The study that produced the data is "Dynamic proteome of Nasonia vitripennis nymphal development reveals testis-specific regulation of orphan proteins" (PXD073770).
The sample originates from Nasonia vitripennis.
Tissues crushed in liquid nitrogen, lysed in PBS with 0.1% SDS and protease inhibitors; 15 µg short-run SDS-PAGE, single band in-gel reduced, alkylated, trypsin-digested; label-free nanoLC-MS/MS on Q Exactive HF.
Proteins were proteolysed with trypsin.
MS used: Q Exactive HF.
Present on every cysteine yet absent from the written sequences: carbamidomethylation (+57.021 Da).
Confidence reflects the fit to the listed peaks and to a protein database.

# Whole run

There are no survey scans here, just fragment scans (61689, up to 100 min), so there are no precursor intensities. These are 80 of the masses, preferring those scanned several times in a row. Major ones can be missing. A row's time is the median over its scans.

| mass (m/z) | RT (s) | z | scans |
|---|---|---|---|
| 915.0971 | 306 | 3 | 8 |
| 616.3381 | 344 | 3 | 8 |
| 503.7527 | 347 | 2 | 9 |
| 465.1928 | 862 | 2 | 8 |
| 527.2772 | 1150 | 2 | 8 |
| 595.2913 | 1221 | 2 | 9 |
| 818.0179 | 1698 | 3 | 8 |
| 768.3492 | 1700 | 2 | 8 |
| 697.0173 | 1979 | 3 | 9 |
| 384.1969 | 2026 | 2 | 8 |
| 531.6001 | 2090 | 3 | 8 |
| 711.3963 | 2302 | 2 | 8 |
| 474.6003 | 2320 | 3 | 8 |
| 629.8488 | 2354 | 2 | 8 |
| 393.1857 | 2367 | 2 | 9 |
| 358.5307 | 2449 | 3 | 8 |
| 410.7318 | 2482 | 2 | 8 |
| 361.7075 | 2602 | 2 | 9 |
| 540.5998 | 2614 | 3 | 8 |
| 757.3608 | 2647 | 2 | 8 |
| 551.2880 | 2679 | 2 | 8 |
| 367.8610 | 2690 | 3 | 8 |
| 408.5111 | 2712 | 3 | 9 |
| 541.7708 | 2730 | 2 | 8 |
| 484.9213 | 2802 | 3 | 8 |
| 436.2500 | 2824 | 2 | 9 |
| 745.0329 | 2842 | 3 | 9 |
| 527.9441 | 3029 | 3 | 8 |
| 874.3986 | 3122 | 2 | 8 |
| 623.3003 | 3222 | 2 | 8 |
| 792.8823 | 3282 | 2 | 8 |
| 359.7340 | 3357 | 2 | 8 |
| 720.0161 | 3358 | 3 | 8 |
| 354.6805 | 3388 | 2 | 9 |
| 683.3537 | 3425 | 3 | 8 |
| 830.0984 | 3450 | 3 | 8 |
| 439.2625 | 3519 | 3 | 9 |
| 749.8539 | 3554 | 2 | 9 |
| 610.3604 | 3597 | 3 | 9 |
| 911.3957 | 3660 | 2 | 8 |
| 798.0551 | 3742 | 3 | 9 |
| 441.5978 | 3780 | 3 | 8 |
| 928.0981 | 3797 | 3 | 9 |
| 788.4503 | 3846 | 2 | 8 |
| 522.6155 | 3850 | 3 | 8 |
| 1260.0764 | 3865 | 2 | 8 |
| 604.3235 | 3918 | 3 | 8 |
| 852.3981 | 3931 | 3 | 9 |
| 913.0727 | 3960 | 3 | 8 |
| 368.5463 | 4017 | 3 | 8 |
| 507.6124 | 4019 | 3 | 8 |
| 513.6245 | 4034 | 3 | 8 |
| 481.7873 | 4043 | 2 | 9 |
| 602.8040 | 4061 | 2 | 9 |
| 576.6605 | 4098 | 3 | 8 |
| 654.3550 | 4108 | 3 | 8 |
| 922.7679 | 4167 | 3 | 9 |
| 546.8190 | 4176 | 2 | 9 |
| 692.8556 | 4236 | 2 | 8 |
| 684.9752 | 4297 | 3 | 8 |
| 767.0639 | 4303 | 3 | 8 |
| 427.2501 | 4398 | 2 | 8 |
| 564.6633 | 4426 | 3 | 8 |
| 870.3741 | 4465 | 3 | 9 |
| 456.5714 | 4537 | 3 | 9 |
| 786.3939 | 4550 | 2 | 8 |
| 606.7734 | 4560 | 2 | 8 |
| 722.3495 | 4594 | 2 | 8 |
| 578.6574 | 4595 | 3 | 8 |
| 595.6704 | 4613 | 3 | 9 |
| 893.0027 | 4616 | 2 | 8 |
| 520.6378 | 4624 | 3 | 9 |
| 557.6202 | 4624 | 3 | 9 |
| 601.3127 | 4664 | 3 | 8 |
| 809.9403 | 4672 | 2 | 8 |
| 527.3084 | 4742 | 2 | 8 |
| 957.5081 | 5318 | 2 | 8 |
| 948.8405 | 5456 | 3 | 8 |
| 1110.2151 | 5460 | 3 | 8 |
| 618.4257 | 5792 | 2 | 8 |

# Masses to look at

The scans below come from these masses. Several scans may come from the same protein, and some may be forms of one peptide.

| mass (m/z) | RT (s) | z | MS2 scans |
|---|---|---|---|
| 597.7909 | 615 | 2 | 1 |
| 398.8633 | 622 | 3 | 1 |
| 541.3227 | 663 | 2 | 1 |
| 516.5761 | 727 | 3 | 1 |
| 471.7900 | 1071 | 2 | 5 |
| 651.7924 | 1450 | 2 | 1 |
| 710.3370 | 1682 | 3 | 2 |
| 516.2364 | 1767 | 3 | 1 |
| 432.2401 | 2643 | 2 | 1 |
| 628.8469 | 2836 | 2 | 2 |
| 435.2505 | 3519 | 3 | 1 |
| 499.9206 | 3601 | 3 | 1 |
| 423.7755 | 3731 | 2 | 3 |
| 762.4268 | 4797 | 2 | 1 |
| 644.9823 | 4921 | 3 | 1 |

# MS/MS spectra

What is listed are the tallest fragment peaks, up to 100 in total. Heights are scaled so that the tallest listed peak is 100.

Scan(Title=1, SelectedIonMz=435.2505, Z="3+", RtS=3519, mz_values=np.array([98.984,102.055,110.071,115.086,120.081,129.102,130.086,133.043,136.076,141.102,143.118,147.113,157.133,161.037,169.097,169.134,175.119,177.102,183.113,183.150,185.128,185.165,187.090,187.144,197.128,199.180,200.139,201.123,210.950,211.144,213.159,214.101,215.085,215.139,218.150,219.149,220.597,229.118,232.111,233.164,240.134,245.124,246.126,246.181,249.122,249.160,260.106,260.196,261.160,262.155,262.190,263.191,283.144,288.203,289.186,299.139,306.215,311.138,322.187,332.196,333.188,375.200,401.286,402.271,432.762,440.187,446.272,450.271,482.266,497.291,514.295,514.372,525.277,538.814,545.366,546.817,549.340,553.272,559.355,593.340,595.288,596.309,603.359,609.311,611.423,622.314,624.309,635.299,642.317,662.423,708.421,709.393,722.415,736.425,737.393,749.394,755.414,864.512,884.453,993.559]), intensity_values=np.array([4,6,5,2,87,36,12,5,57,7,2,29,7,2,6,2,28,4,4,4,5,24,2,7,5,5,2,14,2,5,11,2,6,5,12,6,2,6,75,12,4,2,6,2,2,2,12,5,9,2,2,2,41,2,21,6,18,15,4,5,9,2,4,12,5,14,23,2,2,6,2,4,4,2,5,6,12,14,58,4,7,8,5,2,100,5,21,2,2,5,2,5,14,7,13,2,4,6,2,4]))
Labelled peaks:
mz,ion
147.113,y1 +K
218.150,y2 +A
289.186,y3 +A
402.271,y4 +I
549.340,y5 +F
662.423,y6 +L
642.317,b6
129.102,y1-H2O
130.086,y1-NH3
200.139,y2-H2O
201.123,y2-NH3
440.187,b4-H2O
220.597,b4-H2O(2+)
553.272,b5-H2O
624.309,b6-H2O
737.393,b7-H2O
884.453,b8-H2O
102.055,a1
332.196,int. ALF
120.081,immonium F
Peptide: EGDRIALFIAAK
ID confidence: 0.98
Lower-ranked matches: n/a
From: Uncharacterized protein (103316540, A0A7M7H654)
Probably mixed in: FYLLASR (2+), giving y1 175.119, b2 311.138, y3 333.188, y4 446.272, y5 559.355, y6 722.415

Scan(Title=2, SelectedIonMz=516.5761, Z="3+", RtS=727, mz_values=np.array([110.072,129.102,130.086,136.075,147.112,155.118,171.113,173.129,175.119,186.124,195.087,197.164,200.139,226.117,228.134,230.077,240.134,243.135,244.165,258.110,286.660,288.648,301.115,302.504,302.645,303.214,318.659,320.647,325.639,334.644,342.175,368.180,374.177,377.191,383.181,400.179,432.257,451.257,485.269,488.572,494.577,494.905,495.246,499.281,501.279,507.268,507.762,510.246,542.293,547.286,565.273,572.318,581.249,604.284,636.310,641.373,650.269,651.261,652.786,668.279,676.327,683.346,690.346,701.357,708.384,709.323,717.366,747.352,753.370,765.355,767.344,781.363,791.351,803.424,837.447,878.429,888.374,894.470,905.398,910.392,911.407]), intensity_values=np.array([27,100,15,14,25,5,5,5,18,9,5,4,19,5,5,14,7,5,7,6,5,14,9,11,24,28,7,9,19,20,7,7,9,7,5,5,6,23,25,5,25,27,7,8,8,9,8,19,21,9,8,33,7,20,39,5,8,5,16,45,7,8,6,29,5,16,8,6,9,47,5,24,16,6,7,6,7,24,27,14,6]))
Labelled peaks: no assignments
Peptide: not identified

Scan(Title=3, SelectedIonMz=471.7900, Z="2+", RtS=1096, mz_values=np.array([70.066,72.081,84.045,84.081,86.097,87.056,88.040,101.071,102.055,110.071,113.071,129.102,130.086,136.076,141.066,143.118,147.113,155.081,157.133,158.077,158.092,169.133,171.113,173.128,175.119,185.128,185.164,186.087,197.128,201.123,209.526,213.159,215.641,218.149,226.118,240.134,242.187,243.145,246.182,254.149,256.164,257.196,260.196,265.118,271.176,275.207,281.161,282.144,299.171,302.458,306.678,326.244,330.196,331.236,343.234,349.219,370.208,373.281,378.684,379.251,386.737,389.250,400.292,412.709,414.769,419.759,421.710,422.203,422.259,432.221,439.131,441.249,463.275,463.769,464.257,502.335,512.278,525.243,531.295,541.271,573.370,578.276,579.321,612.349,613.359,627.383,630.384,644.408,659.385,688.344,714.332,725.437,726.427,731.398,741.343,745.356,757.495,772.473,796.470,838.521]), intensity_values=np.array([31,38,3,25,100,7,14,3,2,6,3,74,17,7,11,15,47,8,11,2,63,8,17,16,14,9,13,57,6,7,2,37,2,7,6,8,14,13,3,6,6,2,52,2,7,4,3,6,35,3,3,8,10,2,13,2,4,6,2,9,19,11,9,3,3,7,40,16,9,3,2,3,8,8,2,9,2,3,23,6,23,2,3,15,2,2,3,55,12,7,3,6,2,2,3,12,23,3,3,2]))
Labelled peaks:
mz,ion
147.113,y1 +K
275.207,y2 +K
389.250,y3 +N
502.335,y4 +I
573.370,y5 +A
644.408,y6 +A
757.495,y7 +L
379.251,y7(2+)
414.769,y8(2+) +A
186.087,b2 +NA
299.171,b3 +L
370.208,b4 +A
441.249,b5 +A
796.470,b8 +INK
129.102,y1-H2O
130.086,y1-NH3
257.196,y2-H2O
627.383,y6-NH3
281.161,b3-H2O
282.144,b3-NH3
87.056,a1
158.092,a2
271.176,a3
463.275,precursor-NH3(2+)
256.164,int. ALA
84.081,immonium K-NH3
86.097,immonium L/I
Peptide: NALAAINKK
ID confidence: 0.99
Lower-ranked matches: n/a
From: Hepatocyte growth factor-regulated tyrosine kinase substrate (A0A7M7IL32)

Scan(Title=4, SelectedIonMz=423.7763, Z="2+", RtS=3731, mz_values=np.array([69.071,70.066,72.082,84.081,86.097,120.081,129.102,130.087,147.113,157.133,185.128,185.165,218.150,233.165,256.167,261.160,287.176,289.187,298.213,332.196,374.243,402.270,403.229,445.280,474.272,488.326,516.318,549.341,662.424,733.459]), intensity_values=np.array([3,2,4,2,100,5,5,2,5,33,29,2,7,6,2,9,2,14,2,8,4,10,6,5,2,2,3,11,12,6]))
Against scan 1, this peptide measures about 457.19 Da lighter. Recurring here: scan 1's y1, y2, y3, y4, y5 and y6. Moved by the same mass: scan 1's b6 to 185.128 (b2 here).
Labelled peaks:
mz,ion
147.113,y1 +K
218.150,y2 +A
289.187,y3 +A
402.270,y4 +I
549.341,y5 +F
662.424,y6 +L
733.459,y7 +A
185.128,b2 +IA
298.213,b3 +L
445.280,b4 +F
129.102,y1-H2O
130.087,y1-NH3
157.133,a2
233.165,int. LF-CO
256.167,int. IAA
261.160,int. LF
332.196,int. ALF
374.243,int. LFI
84.081,immonium K-NH3
86.097,immonium L/I
120.081,immonium F
Peptide: IALFIAAK
ID confidence: 0.99
Lower-ranked matches: n/a
From: Uncharacterized protein (103316540, A0A7M7H654)

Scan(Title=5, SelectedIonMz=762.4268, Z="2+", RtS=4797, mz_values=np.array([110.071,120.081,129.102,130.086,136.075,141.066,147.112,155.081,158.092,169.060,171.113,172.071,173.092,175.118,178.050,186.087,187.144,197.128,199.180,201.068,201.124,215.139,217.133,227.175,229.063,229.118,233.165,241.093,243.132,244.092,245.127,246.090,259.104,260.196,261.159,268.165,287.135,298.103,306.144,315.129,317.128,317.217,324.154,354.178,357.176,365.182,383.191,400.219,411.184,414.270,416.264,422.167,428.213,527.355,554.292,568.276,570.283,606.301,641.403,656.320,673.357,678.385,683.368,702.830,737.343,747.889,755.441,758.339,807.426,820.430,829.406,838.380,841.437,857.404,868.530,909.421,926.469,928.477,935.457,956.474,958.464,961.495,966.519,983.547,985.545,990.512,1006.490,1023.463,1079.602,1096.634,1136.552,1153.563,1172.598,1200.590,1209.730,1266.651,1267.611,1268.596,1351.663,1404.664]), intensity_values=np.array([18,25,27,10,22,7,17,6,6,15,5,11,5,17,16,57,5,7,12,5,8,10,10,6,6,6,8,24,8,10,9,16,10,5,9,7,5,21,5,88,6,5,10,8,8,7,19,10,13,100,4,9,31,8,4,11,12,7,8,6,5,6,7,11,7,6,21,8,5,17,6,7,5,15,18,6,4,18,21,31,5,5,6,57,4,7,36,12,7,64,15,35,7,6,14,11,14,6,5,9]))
Labelled peaks:
mz,ion
147.112,y1 +K
260.196,y2 +I
317.217,y3 +G
414.270,y4 +P
527.355,y5 +L
641.403,y6 +N
755.441,y7 +N
868.530,y8 +L
983.547,y9 +D
1096.634,y10 +I
1209.730,y11 +I
186.087,b2 +AN
315.129,b3 +E
428.213,b4 +I
656.320,b6 +ID
129.102,y1-H2O
130.086,y1-NH3
966.519,y9-NH3
1079.602,y10-NH3
169.060,b2-NH3
298.103,b3-NH3
411.184,b4-NH3
158.092,a2
287.135,a3
400.219,a4
155.081,int. PG
171.113,int. GI
199.180,int. II-CO
201.124,int. ID-CO
215.139,int. EI-CO
227.175,int. II
229.118,int. ID
243.132,int. EI
244.092,int. NE
268.165,int. LPG
357.176,int. NEI
Peptide: ANEIIDLNNLPGIK
ID confidence: 0.99
Lower-ranked matches: n/a
From: Uncharacterized protein (103316540, A0A7M7H654)

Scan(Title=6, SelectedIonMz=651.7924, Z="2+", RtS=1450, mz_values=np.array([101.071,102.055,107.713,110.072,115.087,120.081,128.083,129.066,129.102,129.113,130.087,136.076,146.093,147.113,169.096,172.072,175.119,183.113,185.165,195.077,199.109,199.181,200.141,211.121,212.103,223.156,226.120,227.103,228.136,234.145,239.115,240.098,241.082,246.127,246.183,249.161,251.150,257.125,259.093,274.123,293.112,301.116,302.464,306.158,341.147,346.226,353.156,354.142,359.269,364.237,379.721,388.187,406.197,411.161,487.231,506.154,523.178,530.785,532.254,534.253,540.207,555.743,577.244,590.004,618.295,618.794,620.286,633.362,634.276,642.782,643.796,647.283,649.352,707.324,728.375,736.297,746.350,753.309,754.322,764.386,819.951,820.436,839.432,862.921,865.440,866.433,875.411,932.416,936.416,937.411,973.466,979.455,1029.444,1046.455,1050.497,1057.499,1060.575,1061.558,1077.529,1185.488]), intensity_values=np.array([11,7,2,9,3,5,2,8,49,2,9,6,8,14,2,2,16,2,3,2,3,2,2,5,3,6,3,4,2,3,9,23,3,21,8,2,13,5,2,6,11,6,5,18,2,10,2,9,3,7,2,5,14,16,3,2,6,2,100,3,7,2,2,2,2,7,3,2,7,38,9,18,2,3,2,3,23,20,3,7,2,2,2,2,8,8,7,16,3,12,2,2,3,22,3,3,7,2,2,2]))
Labelled peaks:
mz,ion
175.119,y1 +R
306.158,y2 +M
532.254,y4 +PE
647.283,y5 +D
746.350,y6 +V
932.416,y8 +GE
1046.455,y9 +N
257.125,b2 +QQ
239.115,b2-H2O
240.098,b2-NH3
353.156,b3-H2O
354.142,b3-NH3
411.161,b4-NH3
540.207,b5-NH3
753.309,b7-H2O
101.071,a1
642.782,precursor-H2O(2+)
172.072,int. NG
199.109,int. PE-CO
227.103,int. PE
301.116,int. NGE
102.055,immonium E
129.113,immonium R
Peptide: QQNGEVDPEMR
ID confidence: 0.99
Lower-ranked matches: n/a
From: Hepatocyte growth factor-regulated tyrosine kinase substrate (A0A7M7IL32)

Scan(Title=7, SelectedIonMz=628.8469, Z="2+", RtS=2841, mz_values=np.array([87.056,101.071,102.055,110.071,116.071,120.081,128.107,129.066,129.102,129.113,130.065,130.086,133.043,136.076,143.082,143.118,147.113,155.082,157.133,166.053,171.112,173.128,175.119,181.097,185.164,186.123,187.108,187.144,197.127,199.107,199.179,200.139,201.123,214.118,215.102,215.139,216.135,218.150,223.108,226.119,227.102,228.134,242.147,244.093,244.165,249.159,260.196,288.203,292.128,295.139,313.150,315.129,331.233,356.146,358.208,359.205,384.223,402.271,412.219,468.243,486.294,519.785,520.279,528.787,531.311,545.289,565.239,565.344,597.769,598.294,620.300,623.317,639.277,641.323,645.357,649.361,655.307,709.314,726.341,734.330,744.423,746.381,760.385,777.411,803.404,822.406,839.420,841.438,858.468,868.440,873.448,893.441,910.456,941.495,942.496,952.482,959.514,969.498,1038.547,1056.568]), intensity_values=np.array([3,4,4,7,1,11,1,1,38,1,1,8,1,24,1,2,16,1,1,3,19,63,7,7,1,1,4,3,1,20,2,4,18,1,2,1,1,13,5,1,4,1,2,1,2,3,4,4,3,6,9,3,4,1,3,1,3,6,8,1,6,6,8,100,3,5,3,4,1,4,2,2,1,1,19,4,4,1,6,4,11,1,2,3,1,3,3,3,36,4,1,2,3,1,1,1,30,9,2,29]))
Labelled peaks:
mz,ion
147.113,y1 +K
218.150,y2 +A
331.233,y3 +L
402.271,y4 +A
531.311,y5 +E
645.357,y6 +N
744.423,y7 +V
858.468,y8 +N
959.514,y9 +T
1056.568,y10 +P
528.787,y10(2+)
201.123,b2 +SL
129.102,y1-H2O
130.086,y1-NH3
200.139,y2-H2O
841.438,y8-NH3
942.496,y9-NH3
1038.547,y10-H2O
519.785,y10-H2O(2+)
520.279,y10-NH3(2+)
173.128,a2
171.112,int. PT-CO
181.097,int. PT-H2O
186.123,int. NV-CO
199.107,int. PT
214.118,int. NV
244.093,int. NE
295.139,int. PTN-H2O
313.150,int. PTN
315.129,int. NEA
412.219,int. PTNV
655.307,int. PTNVNE
87.056,immonium N
102.055,immonium E
Peptide: SLPTNVNEALAK
ID confidence: 0.99
Lower-ranked matches: n/a
From: Uncharacterized protein (103316540, A0A7M7H654)

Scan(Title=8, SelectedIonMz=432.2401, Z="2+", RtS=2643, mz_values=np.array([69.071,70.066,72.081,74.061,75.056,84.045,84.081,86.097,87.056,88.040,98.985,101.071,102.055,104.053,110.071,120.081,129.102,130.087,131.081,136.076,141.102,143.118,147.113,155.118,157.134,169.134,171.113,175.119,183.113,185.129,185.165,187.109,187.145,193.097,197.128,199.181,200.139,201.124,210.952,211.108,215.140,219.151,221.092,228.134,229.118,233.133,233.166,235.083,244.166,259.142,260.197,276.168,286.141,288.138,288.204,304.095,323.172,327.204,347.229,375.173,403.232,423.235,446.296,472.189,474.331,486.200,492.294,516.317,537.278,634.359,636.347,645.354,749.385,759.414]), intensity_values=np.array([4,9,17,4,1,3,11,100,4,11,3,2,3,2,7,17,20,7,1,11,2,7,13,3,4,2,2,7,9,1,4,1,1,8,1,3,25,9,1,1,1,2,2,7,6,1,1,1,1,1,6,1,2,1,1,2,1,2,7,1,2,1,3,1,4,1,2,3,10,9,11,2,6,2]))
Labelled peaks:
mz,ion
147.113,y1 +K
260.197,y2 +L
347.229,y3 +S
446.296,y4 +V
634.359,y6 +GM
749.385,y7 +D
229.118,b2 +ID
286.141,b3 +G
129.102,y1-H2O
130.087,y1-NH3
215.140,y4-NH3(2+)
211.108,b2-H2O
201.124,a2
187.109,int. VS
288.138,int. GMV
304.095,int. DGM
375.173,int. GMVS
72.081,immonium V
84.081,immonium K-NH3
86.097,immonium L/I
88.040,immonium D
104.053,immonium M
Peptide: IDGMVSLK via the M+1 peak
ID confidence: 0.85
Lower-ranked matches: n/a
From: Serine/arginine-rich splicing factor 2 (A0A7M7PZR9)
Probably mixed in: NLVNFTR (2+), giving y1 175.119, b2 228.134, y2 276.168, b3 327.204, y3 423.235, y4 537.278, y5 636.347

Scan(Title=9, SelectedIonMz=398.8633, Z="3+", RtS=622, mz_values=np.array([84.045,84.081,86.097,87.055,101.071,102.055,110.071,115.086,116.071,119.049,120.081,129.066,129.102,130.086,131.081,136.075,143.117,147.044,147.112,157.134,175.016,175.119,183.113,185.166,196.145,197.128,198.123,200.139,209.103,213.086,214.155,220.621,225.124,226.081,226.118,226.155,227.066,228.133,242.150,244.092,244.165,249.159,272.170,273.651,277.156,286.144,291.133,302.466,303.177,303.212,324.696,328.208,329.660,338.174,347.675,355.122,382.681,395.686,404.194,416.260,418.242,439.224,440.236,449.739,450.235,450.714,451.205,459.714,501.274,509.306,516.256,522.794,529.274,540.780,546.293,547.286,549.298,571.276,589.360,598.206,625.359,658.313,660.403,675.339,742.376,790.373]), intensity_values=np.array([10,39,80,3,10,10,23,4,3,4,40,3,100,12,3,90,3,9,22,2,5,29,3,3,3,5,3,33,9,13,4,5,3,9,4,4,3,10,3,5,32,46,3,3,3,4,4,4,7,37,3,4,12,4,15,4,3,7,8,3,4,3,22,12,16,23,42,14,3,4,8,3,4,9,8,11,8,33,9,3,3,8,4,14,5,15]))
Labelled peaks:
mz,ion
175.119,y1 +R
303.212,y2 +K
418.242,y3 +D
547.286,y4 +E
675.339,y5 +Q
338.174,y5(2+)
790.373,y6 +D
395.686,y6(2+)
459.714,y7(2+) +Q
516.256,y8(2+) +I
277.156,b2 +YI
529.274,y4-H2O
658.313,y5-NH3
329.660,y5-NH3(2+)
450.714,y7-H2O(2+)
451.205,y7-NH3(2+)
249.159,a2
214.155,int. IQ-CO
242.150,int. IQ
244.092,int. QD
84.045,immonium E-H2O
84.081,immonium K-NH3
86.097,immonium L/I
101.071,immonium Q
102.055,immonium E
136.075,immonium Y
Peptide: YIQDQEDKR
ID confidence: 0.99
Lower-ranked matches: n/a
From: Hepatocyte growth factor-regulated tyrosine kinase substrate (A0A7M7IL32)

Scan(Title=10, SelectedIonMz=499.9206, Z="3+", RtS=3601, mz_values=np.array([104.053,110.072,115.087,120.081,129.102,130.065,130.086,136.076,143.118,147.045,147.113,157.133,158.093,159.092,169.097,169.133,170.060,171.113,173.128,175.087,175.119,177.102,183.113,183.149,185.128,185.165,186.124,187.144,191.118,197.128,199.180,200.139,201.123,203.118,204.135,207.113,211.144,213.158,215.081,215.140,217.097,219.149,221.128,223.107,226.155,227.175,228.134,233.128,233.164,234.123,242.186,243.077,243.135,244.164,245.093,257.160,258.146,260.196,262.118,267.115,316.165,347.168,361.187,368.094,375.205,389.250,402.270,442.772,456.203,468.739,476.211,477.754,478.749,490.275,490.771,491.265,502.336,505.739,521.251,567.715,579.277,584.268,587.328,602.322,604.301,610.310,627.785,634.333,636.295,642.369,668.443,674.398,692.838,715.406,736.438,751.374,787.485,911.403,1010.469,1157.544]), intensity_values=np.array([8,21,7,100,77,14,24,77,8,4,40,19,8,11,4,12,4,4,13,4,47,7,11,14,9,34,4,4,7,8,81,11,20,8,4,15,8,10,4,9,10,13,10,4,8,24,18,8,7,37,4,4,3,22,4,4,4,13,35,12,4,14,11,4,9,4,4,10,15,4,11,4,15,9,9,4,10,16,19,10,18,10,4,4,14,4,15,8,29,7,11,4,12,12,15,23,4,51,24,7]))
Labelled peaks:
mz,ion
175.119,y1 +R
347.168,y3 +GD
476.211,y4 +E
604.301,y5 +K
751.374,y6 +F
911.403,y7 +C
456.203,y7(2+)
1010.469,y8 +V
505.739,y8(2+)
1157.544,y9 +F
579.277,y9(2+)
636.295,y10(2+) +N
692.838,y11(2+) +L
227.175,b2 +IL
158.093,y1-NH3
627.785,y10-NH3(2+)
199.180,a2
361.187,int. NFV
375.205,int. LNF
120.081,immonium F
Peptide: ILNFVCFKEGDR
ID confidence: 0.99
Lower-ranked matches: n/a
From: Uncharacterized protein (103316540, A0A7M7H654)

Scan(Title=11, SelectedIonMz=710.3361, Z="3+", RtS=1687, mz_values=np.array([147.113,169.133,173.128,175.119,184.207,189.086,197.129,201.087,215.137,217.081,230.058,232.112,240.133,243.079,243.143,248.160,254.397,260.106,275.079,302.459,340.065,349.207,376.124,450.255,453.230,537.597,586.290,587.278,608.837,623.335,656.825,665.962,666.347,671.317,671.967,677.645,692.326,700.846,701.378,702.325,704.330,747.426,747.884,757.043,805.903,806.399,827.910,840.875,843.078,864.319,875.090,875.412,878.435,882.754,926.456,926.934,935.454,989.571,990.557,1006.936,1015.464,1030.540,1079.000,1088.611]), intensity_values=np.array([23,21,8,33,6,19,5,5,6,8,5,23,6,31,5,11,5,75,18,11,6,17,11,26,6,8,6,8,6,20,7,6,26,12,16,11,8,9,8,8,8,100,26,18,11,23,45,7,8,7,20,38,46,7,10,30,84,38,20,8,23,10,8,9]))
Labelled peaks:
mz,ion
147.113,y1 +K
248.160,y2 +T
349.207,y3 +T
450.255,y4 +T
747.426,y7 +PTV
989.571,y9 +NK
1088.611,y10 +V
608.837,y11(2+) +Q
747.884,y13(2+) +YD
827.910,y14(2+) +C
878.435,y15(2+) +T
935.454,y16(2+) +N
1015.464,y17(2+) +C
260.106,b2 +VC
926.456,y16-H2O(2+)
926.934,y16-NH3(2+)
232.112,a2
704.330,precursor-H2O(3+)
243.143,int. NK
275.079,int. CN
Peptide: VCNTCYDQVNKPTVTTTK
ID confidence: 0.99
Lower-ranked matches: n/a
From: Hepatocyte growth factor-regulated tyrosine kinase substrate (A0A7M7IL32)

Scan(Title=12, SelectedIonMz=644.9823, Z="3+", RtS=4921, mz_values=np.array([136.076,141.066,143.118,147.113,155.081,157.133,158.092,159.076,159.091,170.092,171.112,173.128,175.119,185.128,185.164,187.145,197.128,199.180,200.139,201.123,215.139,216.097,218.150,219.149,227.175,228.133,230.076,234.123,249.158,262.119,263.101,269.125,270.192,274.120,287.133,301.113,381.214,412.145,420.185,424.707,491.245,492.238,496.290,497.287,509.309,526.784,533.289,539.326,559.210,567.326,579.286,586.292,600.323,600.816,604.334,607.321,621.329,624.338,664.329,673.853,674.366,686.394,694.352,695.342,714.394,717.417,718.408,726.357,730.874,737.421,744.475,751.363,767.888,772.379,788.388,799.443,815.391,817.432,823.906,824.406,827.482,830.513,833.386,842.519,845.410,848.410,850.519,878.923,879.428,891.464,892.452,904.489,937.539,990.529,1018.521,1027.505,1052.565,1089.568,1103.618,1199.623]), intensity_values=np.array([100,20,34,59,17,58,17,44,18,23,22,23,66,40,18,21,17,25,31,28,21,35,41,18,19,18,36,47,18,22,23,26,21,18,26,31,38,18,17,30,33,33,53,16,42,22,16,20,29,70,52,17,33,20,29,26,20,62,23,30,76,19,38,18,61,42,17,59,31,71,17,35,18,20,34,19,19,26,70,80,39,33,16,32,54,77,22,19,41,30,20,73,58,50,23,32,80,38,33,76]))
Labelled peaks:
mz,ion
147.113,y1 +K
218.150,y2 +A
381.214,y3 +Y
509.309,y4 +K
624.338,y5 +D
737.421,y6 +I
937.539,y8 +SL
1052.565,y9 +D
526.784,y9(2+)
1199.623,y10 +F
600.323,y10(2+)
673.853,y11(2+) +F
730.874,y12(2+) +N
788.388,y13(2+) +D
823.906,y14(2+) +A
159.076,b2 +AS
287.133,b3 +Q
200.139,y2-H2O
201.123,y2-NH3
815.391,y14-NH3(2+)
878.923,y15-H2O(2+)
879.428,y15-NH3(2+)
141.066,b2-H2O
269.125,b3-H2O
301.113,int. ADN
136.076,immonium Y
824.406,y14(2+) M+1
Peptide: ASQADNFFDSLIDKYAK
ID confidence: 0.99
Lower-ranked matches: n/a
From: J domain-containing protein (100120832, A0A7M7G3W1)
Probably mixed in: AILCLLLGGTEK (2+), giving b2 185.128, y5 491.245, y6 604.334, y7 717.417, y9 990.529, y10 1103.618

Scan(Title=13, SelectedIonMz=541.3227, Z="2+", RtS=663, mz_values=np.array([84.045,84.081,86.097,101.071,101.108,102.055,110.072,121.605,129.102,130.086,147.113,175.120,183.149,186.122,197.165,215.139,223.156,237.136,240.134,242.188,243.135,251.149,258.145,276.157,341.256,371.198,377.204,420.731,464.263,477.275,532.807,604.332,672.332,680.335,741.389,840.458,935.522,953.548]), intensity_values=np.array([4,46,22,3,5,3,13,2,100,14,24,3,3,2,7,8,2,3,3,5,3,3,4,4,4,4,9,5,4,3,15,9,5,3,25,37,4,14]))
Labelled peaks:
mz,ion
147.113,y1 +K
276.157,y2 +E
377.204,y3 +T
604.332,y5 +NI
741.389,y6 +H
371.198,y6(2+)
840.458,y7 +V
420.731,y7(2+)
953.548,y8 +I
477.275,y8(2+)
242.188,b2 +KI
341.256,b3 +V
935.522,b8
129.102,y1-H2O
130.086,y1-NH3
258.145,y2-H2O
237.136,y4-NH3(2+)
101.108,a1
532.807,precursor-NH3(2+)
215.139,int. IT
464.263,int. IVHN
84.045,immonium E-H2O
84.081,immonium K-NH3
86.097,immonium L/I
102.055,immonium E
110.072,immonium H
Peptide: KIVHNITEK
ID confidence: 0.99
Lower-ranked matches: n/a
From: Uncharacterized protein (103316540, A0A7M7H654)

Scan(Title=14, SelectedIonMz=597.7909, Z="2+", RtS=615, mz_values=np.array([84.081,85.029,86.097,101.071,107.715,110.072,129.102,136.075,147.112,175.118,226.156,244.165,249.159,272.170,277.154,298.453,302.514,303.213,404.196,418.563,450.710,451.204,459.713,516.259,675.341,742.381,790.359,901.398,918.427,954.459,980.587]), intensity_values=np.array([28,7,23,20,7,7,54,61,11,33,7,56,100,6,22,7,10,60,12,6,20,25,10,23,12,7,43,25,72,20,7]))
The same neutral mass as scan 9, at another charge and at about the same time. Recurring here: scan 9's b2, y1, y2, y5, y6, y7(2+) and y8(2+).
Labelled peaks:
mz,ion
175.118,y1 +R
303.213,y2 +K
675.341,y5 +QED
790.359,y6 +D
918.427,y7 +Q
459.713,y7(2+)
516.259,y8(2+) +I
277.154,b2 +YI
901.398,y7-NH3
450.710,y7-H2O(2+)
451.204,y7-NH3(2+)
249.159,a2
84.081,immonium K-NH3
86.097,immonium L/I
101.071,immonium Q
136.075,immonium Y
Peptide: YIQDQEDKR
ID confidence: 0.99
Lower-ranked matches: n/a
From: Hepatocyte growth factor-regulated tyrosine kinase substrate (A0A7M7IL32)

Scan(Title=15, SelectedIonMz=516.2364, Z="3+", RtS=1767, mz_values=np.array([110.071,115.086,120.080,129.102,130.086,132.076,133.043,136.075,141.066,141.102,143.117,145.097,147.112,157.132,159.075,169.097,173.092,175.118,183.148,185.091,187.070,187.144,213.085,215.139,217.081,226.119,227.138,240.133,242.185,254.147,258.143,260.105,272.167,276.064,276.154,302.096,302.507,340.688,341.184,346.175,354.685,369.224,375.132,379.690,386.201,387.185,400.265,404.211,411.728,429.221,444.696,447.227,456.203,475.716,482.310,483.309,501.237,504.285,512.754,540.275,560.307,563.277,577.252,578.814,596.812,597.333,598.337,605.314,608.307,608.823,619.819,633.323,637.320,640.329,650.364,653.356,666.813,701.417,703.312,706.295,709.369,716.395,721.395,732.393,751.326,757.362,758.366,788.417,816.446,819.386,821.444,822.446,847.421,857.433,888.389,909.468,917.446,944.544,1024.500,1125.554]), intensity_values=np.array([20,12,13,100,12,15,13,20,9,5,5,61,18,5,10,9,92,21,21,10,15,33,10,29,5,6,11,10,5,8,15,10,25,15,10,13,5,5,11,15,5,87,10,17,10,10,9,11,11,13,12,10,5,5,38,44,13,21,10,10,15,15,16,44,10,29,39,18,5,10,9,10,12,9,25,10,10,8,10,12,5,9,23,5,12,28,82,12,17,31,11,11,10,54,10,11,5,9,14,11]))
Labelled peaks:
mz,ion
147.112,y1 +K
751.326,y6
888.389,y7 +H
444.696,y7(2+)
501.237,y8(2+) +I
608.307,y10(2+) +TL
456.203,b8(2+)
129.102,y1-H2O
130.086,y1-NH3
110.071,immonium H
133.043,immonium C(cam)
Peptide: NCGTLIHDEVCTK
ID confidence: 0.90
Lower-ranked matches: n/a
From: Hepatocyte growth factor-regulated tyrosine kinase substrate (A0A7M7IL32)
Probably mixed in: TAVCDIPPR (2+), giving b2 173.092, y1 175.118, y3 369.224, y4 482.310, y5 597.333, y6 757.362

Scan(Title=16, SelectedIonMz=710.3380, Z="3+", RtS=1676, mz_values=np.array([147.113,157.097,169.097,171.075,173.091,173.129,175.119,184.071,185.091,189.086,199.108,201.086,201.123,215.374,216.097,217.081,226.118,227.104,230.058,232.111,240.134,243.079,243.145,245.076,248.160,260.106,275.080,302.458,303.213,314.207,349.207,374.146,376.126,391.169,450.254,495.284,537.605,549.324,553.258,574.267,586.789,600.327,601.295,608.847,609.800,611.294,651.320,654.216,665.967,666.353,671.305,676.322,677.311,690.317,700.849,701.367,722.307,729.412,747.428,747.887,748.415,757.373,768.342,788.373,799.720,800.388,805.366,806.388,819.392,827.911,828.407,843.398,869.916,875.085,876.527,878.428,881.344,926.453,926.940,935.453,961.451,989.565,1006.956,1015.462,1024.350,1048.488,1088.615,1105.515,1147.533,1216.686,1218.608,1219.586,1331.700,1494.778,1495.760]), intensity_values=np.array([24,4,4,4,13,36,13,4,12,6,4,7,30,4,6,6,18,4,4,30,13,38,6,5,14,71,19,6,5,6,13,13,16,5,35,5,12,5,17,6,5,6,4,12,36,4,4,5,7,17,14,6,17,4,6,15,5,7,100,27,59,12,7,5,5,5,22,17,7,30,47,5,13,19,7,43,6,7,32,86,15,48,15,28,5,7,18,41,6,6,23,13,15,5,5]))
Same precursor as scan 11 and at about the same time. Recurring here: that scan's y9, y10, y11(2+), y13(2+), y14(2+), y15(2+), y16(2+) and y17(2+).
Labelled peaks:
mz,ion
147.113,y1 +K
248.160,y2 +T
349.207,y3 +T
450.254,y4 +T
549.324,y5 +V
747.428,y7 +PT
989.565,y9 +NK
495.284,y9(2+)
1088.615,y10 +V
1216.686,y11 +Q
608.847,y11(2+)
1331.700,y12 +D
666.353,y12(2+)
1494.778,y13 +Y
747.887,y13(2+)
827.911,y14(2+) +C
878.428,y15(2+) +T
935.453,y16(2+) +N
1015.462,y17(2+) +C
677.311,y17(3+)
260.106,b2 +VC
374.146,b3 +N
729.412,y7-H2O
600.327,y11-NH3(2+)
819.392,y14-NH3(2+)
869.916,y15-NH3(2+)
926.453,y16-H2O(2+)
926.940,y16-NH3(2+)
1006.956,y17-NH3(2+)
1024.350,b8-NH3
232.111,a2
173.129,int. TV-CO
199.108,int. PT
201.123,int. TV
216.097,int. NT
243.145,int. NK
275.080,int. CN
376.126,int. CNT
828.407,y14(2+) M+1
Peptide: VCNTCYDQVNKPTVTTTK
ID confidence: 0.99
Lower-ranked matches: n/a
From: Hepatocyte growth factor-regulated tyrosine kinase substrate (A0A7M7IL32)

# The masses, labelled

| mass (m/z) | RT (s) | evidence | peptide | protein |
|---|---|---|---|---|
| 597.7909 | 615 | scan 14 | YIQDQEDKR | Hepatocyte growth factor-regulated tyrosine kinase substrate (A0A7M7IL32) |
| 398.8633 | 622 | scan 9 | YIQDQEDKR | Hepatocyte growth factor-regulated tyrosine kinase substrate (A0A7M7IL32) |
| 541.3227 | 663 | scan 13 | KIVHNITEK | Uncharacterized protein (A0A7M7H654) |
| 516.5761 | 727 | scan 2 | unassigned | - |
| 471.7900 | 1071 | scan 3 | NALAAINKK | Hepatocyte growth factor-regulated tyrosine kinase substrate (A0A7M7IL32) |
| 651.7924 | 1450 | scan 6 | QQNGEVDPEMR | Hepatocyte growth factor-regulated tyrosine kinase substrate (A0A7M7IL32) |
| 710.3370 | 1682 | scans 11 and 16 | VCNTCYDQVNKPTVTTTK | Hepatocyte growth factor-regulated tyrosine kinase substrate (A0A7M7IL32) |
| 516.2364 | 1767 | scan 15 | NCGTLIHDEVCTK | Hepatocyte growth factor-regulated tyrosine kinase substrate (A0A7M7IL32) |
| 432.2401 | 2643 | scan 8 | IDGMVSLK via the M+1 peak | Serine/arginine-rich splicing factor 2 (A0A7M7PZR9) |
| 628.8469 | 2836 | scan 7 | SLPTNVNEALAK | Uncharacterized protein (A0A7M7H654) |
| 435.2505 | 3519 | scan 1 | EGDRIALFIAAK | Uncharacterized protein (A0A7M7H654) |
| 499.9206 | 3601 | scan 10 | ILNFVCFKEGDR | Uncharacterized protein (A0A7M7H654) |
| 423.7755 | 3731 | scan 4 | IALFIAAK | Uncharacterized protein (A0A7M7H654) |
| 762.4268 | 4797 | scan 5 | ANEIIDLNNLPGIK | Uncharacterized protein (A0A7M7H654) |
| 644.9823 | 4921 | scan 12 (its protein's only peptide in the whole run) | ASQADNFFDSLIDKYAK | J domain-containing protein (A0A7M7G3W1) (rests on one peptide) |

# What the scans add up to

- Scans 1, 4, 5, 7, 10 and 13: 6 peptides of Uncharacterized protein (103316540, A0A7M7H654). These scans cover residues 21-46 and 149-177 of its 312 residues.
- Scans 3, 6, 9, 11, 14, 15 and 16: 5 peptides of Hepatocyte growth factor-regulated tyrosine kinase substrate (A0A7M7IL32). These scans cover residues 47-55, 77-89, 214-231, 376-386 and 436-444 of its 890 residues.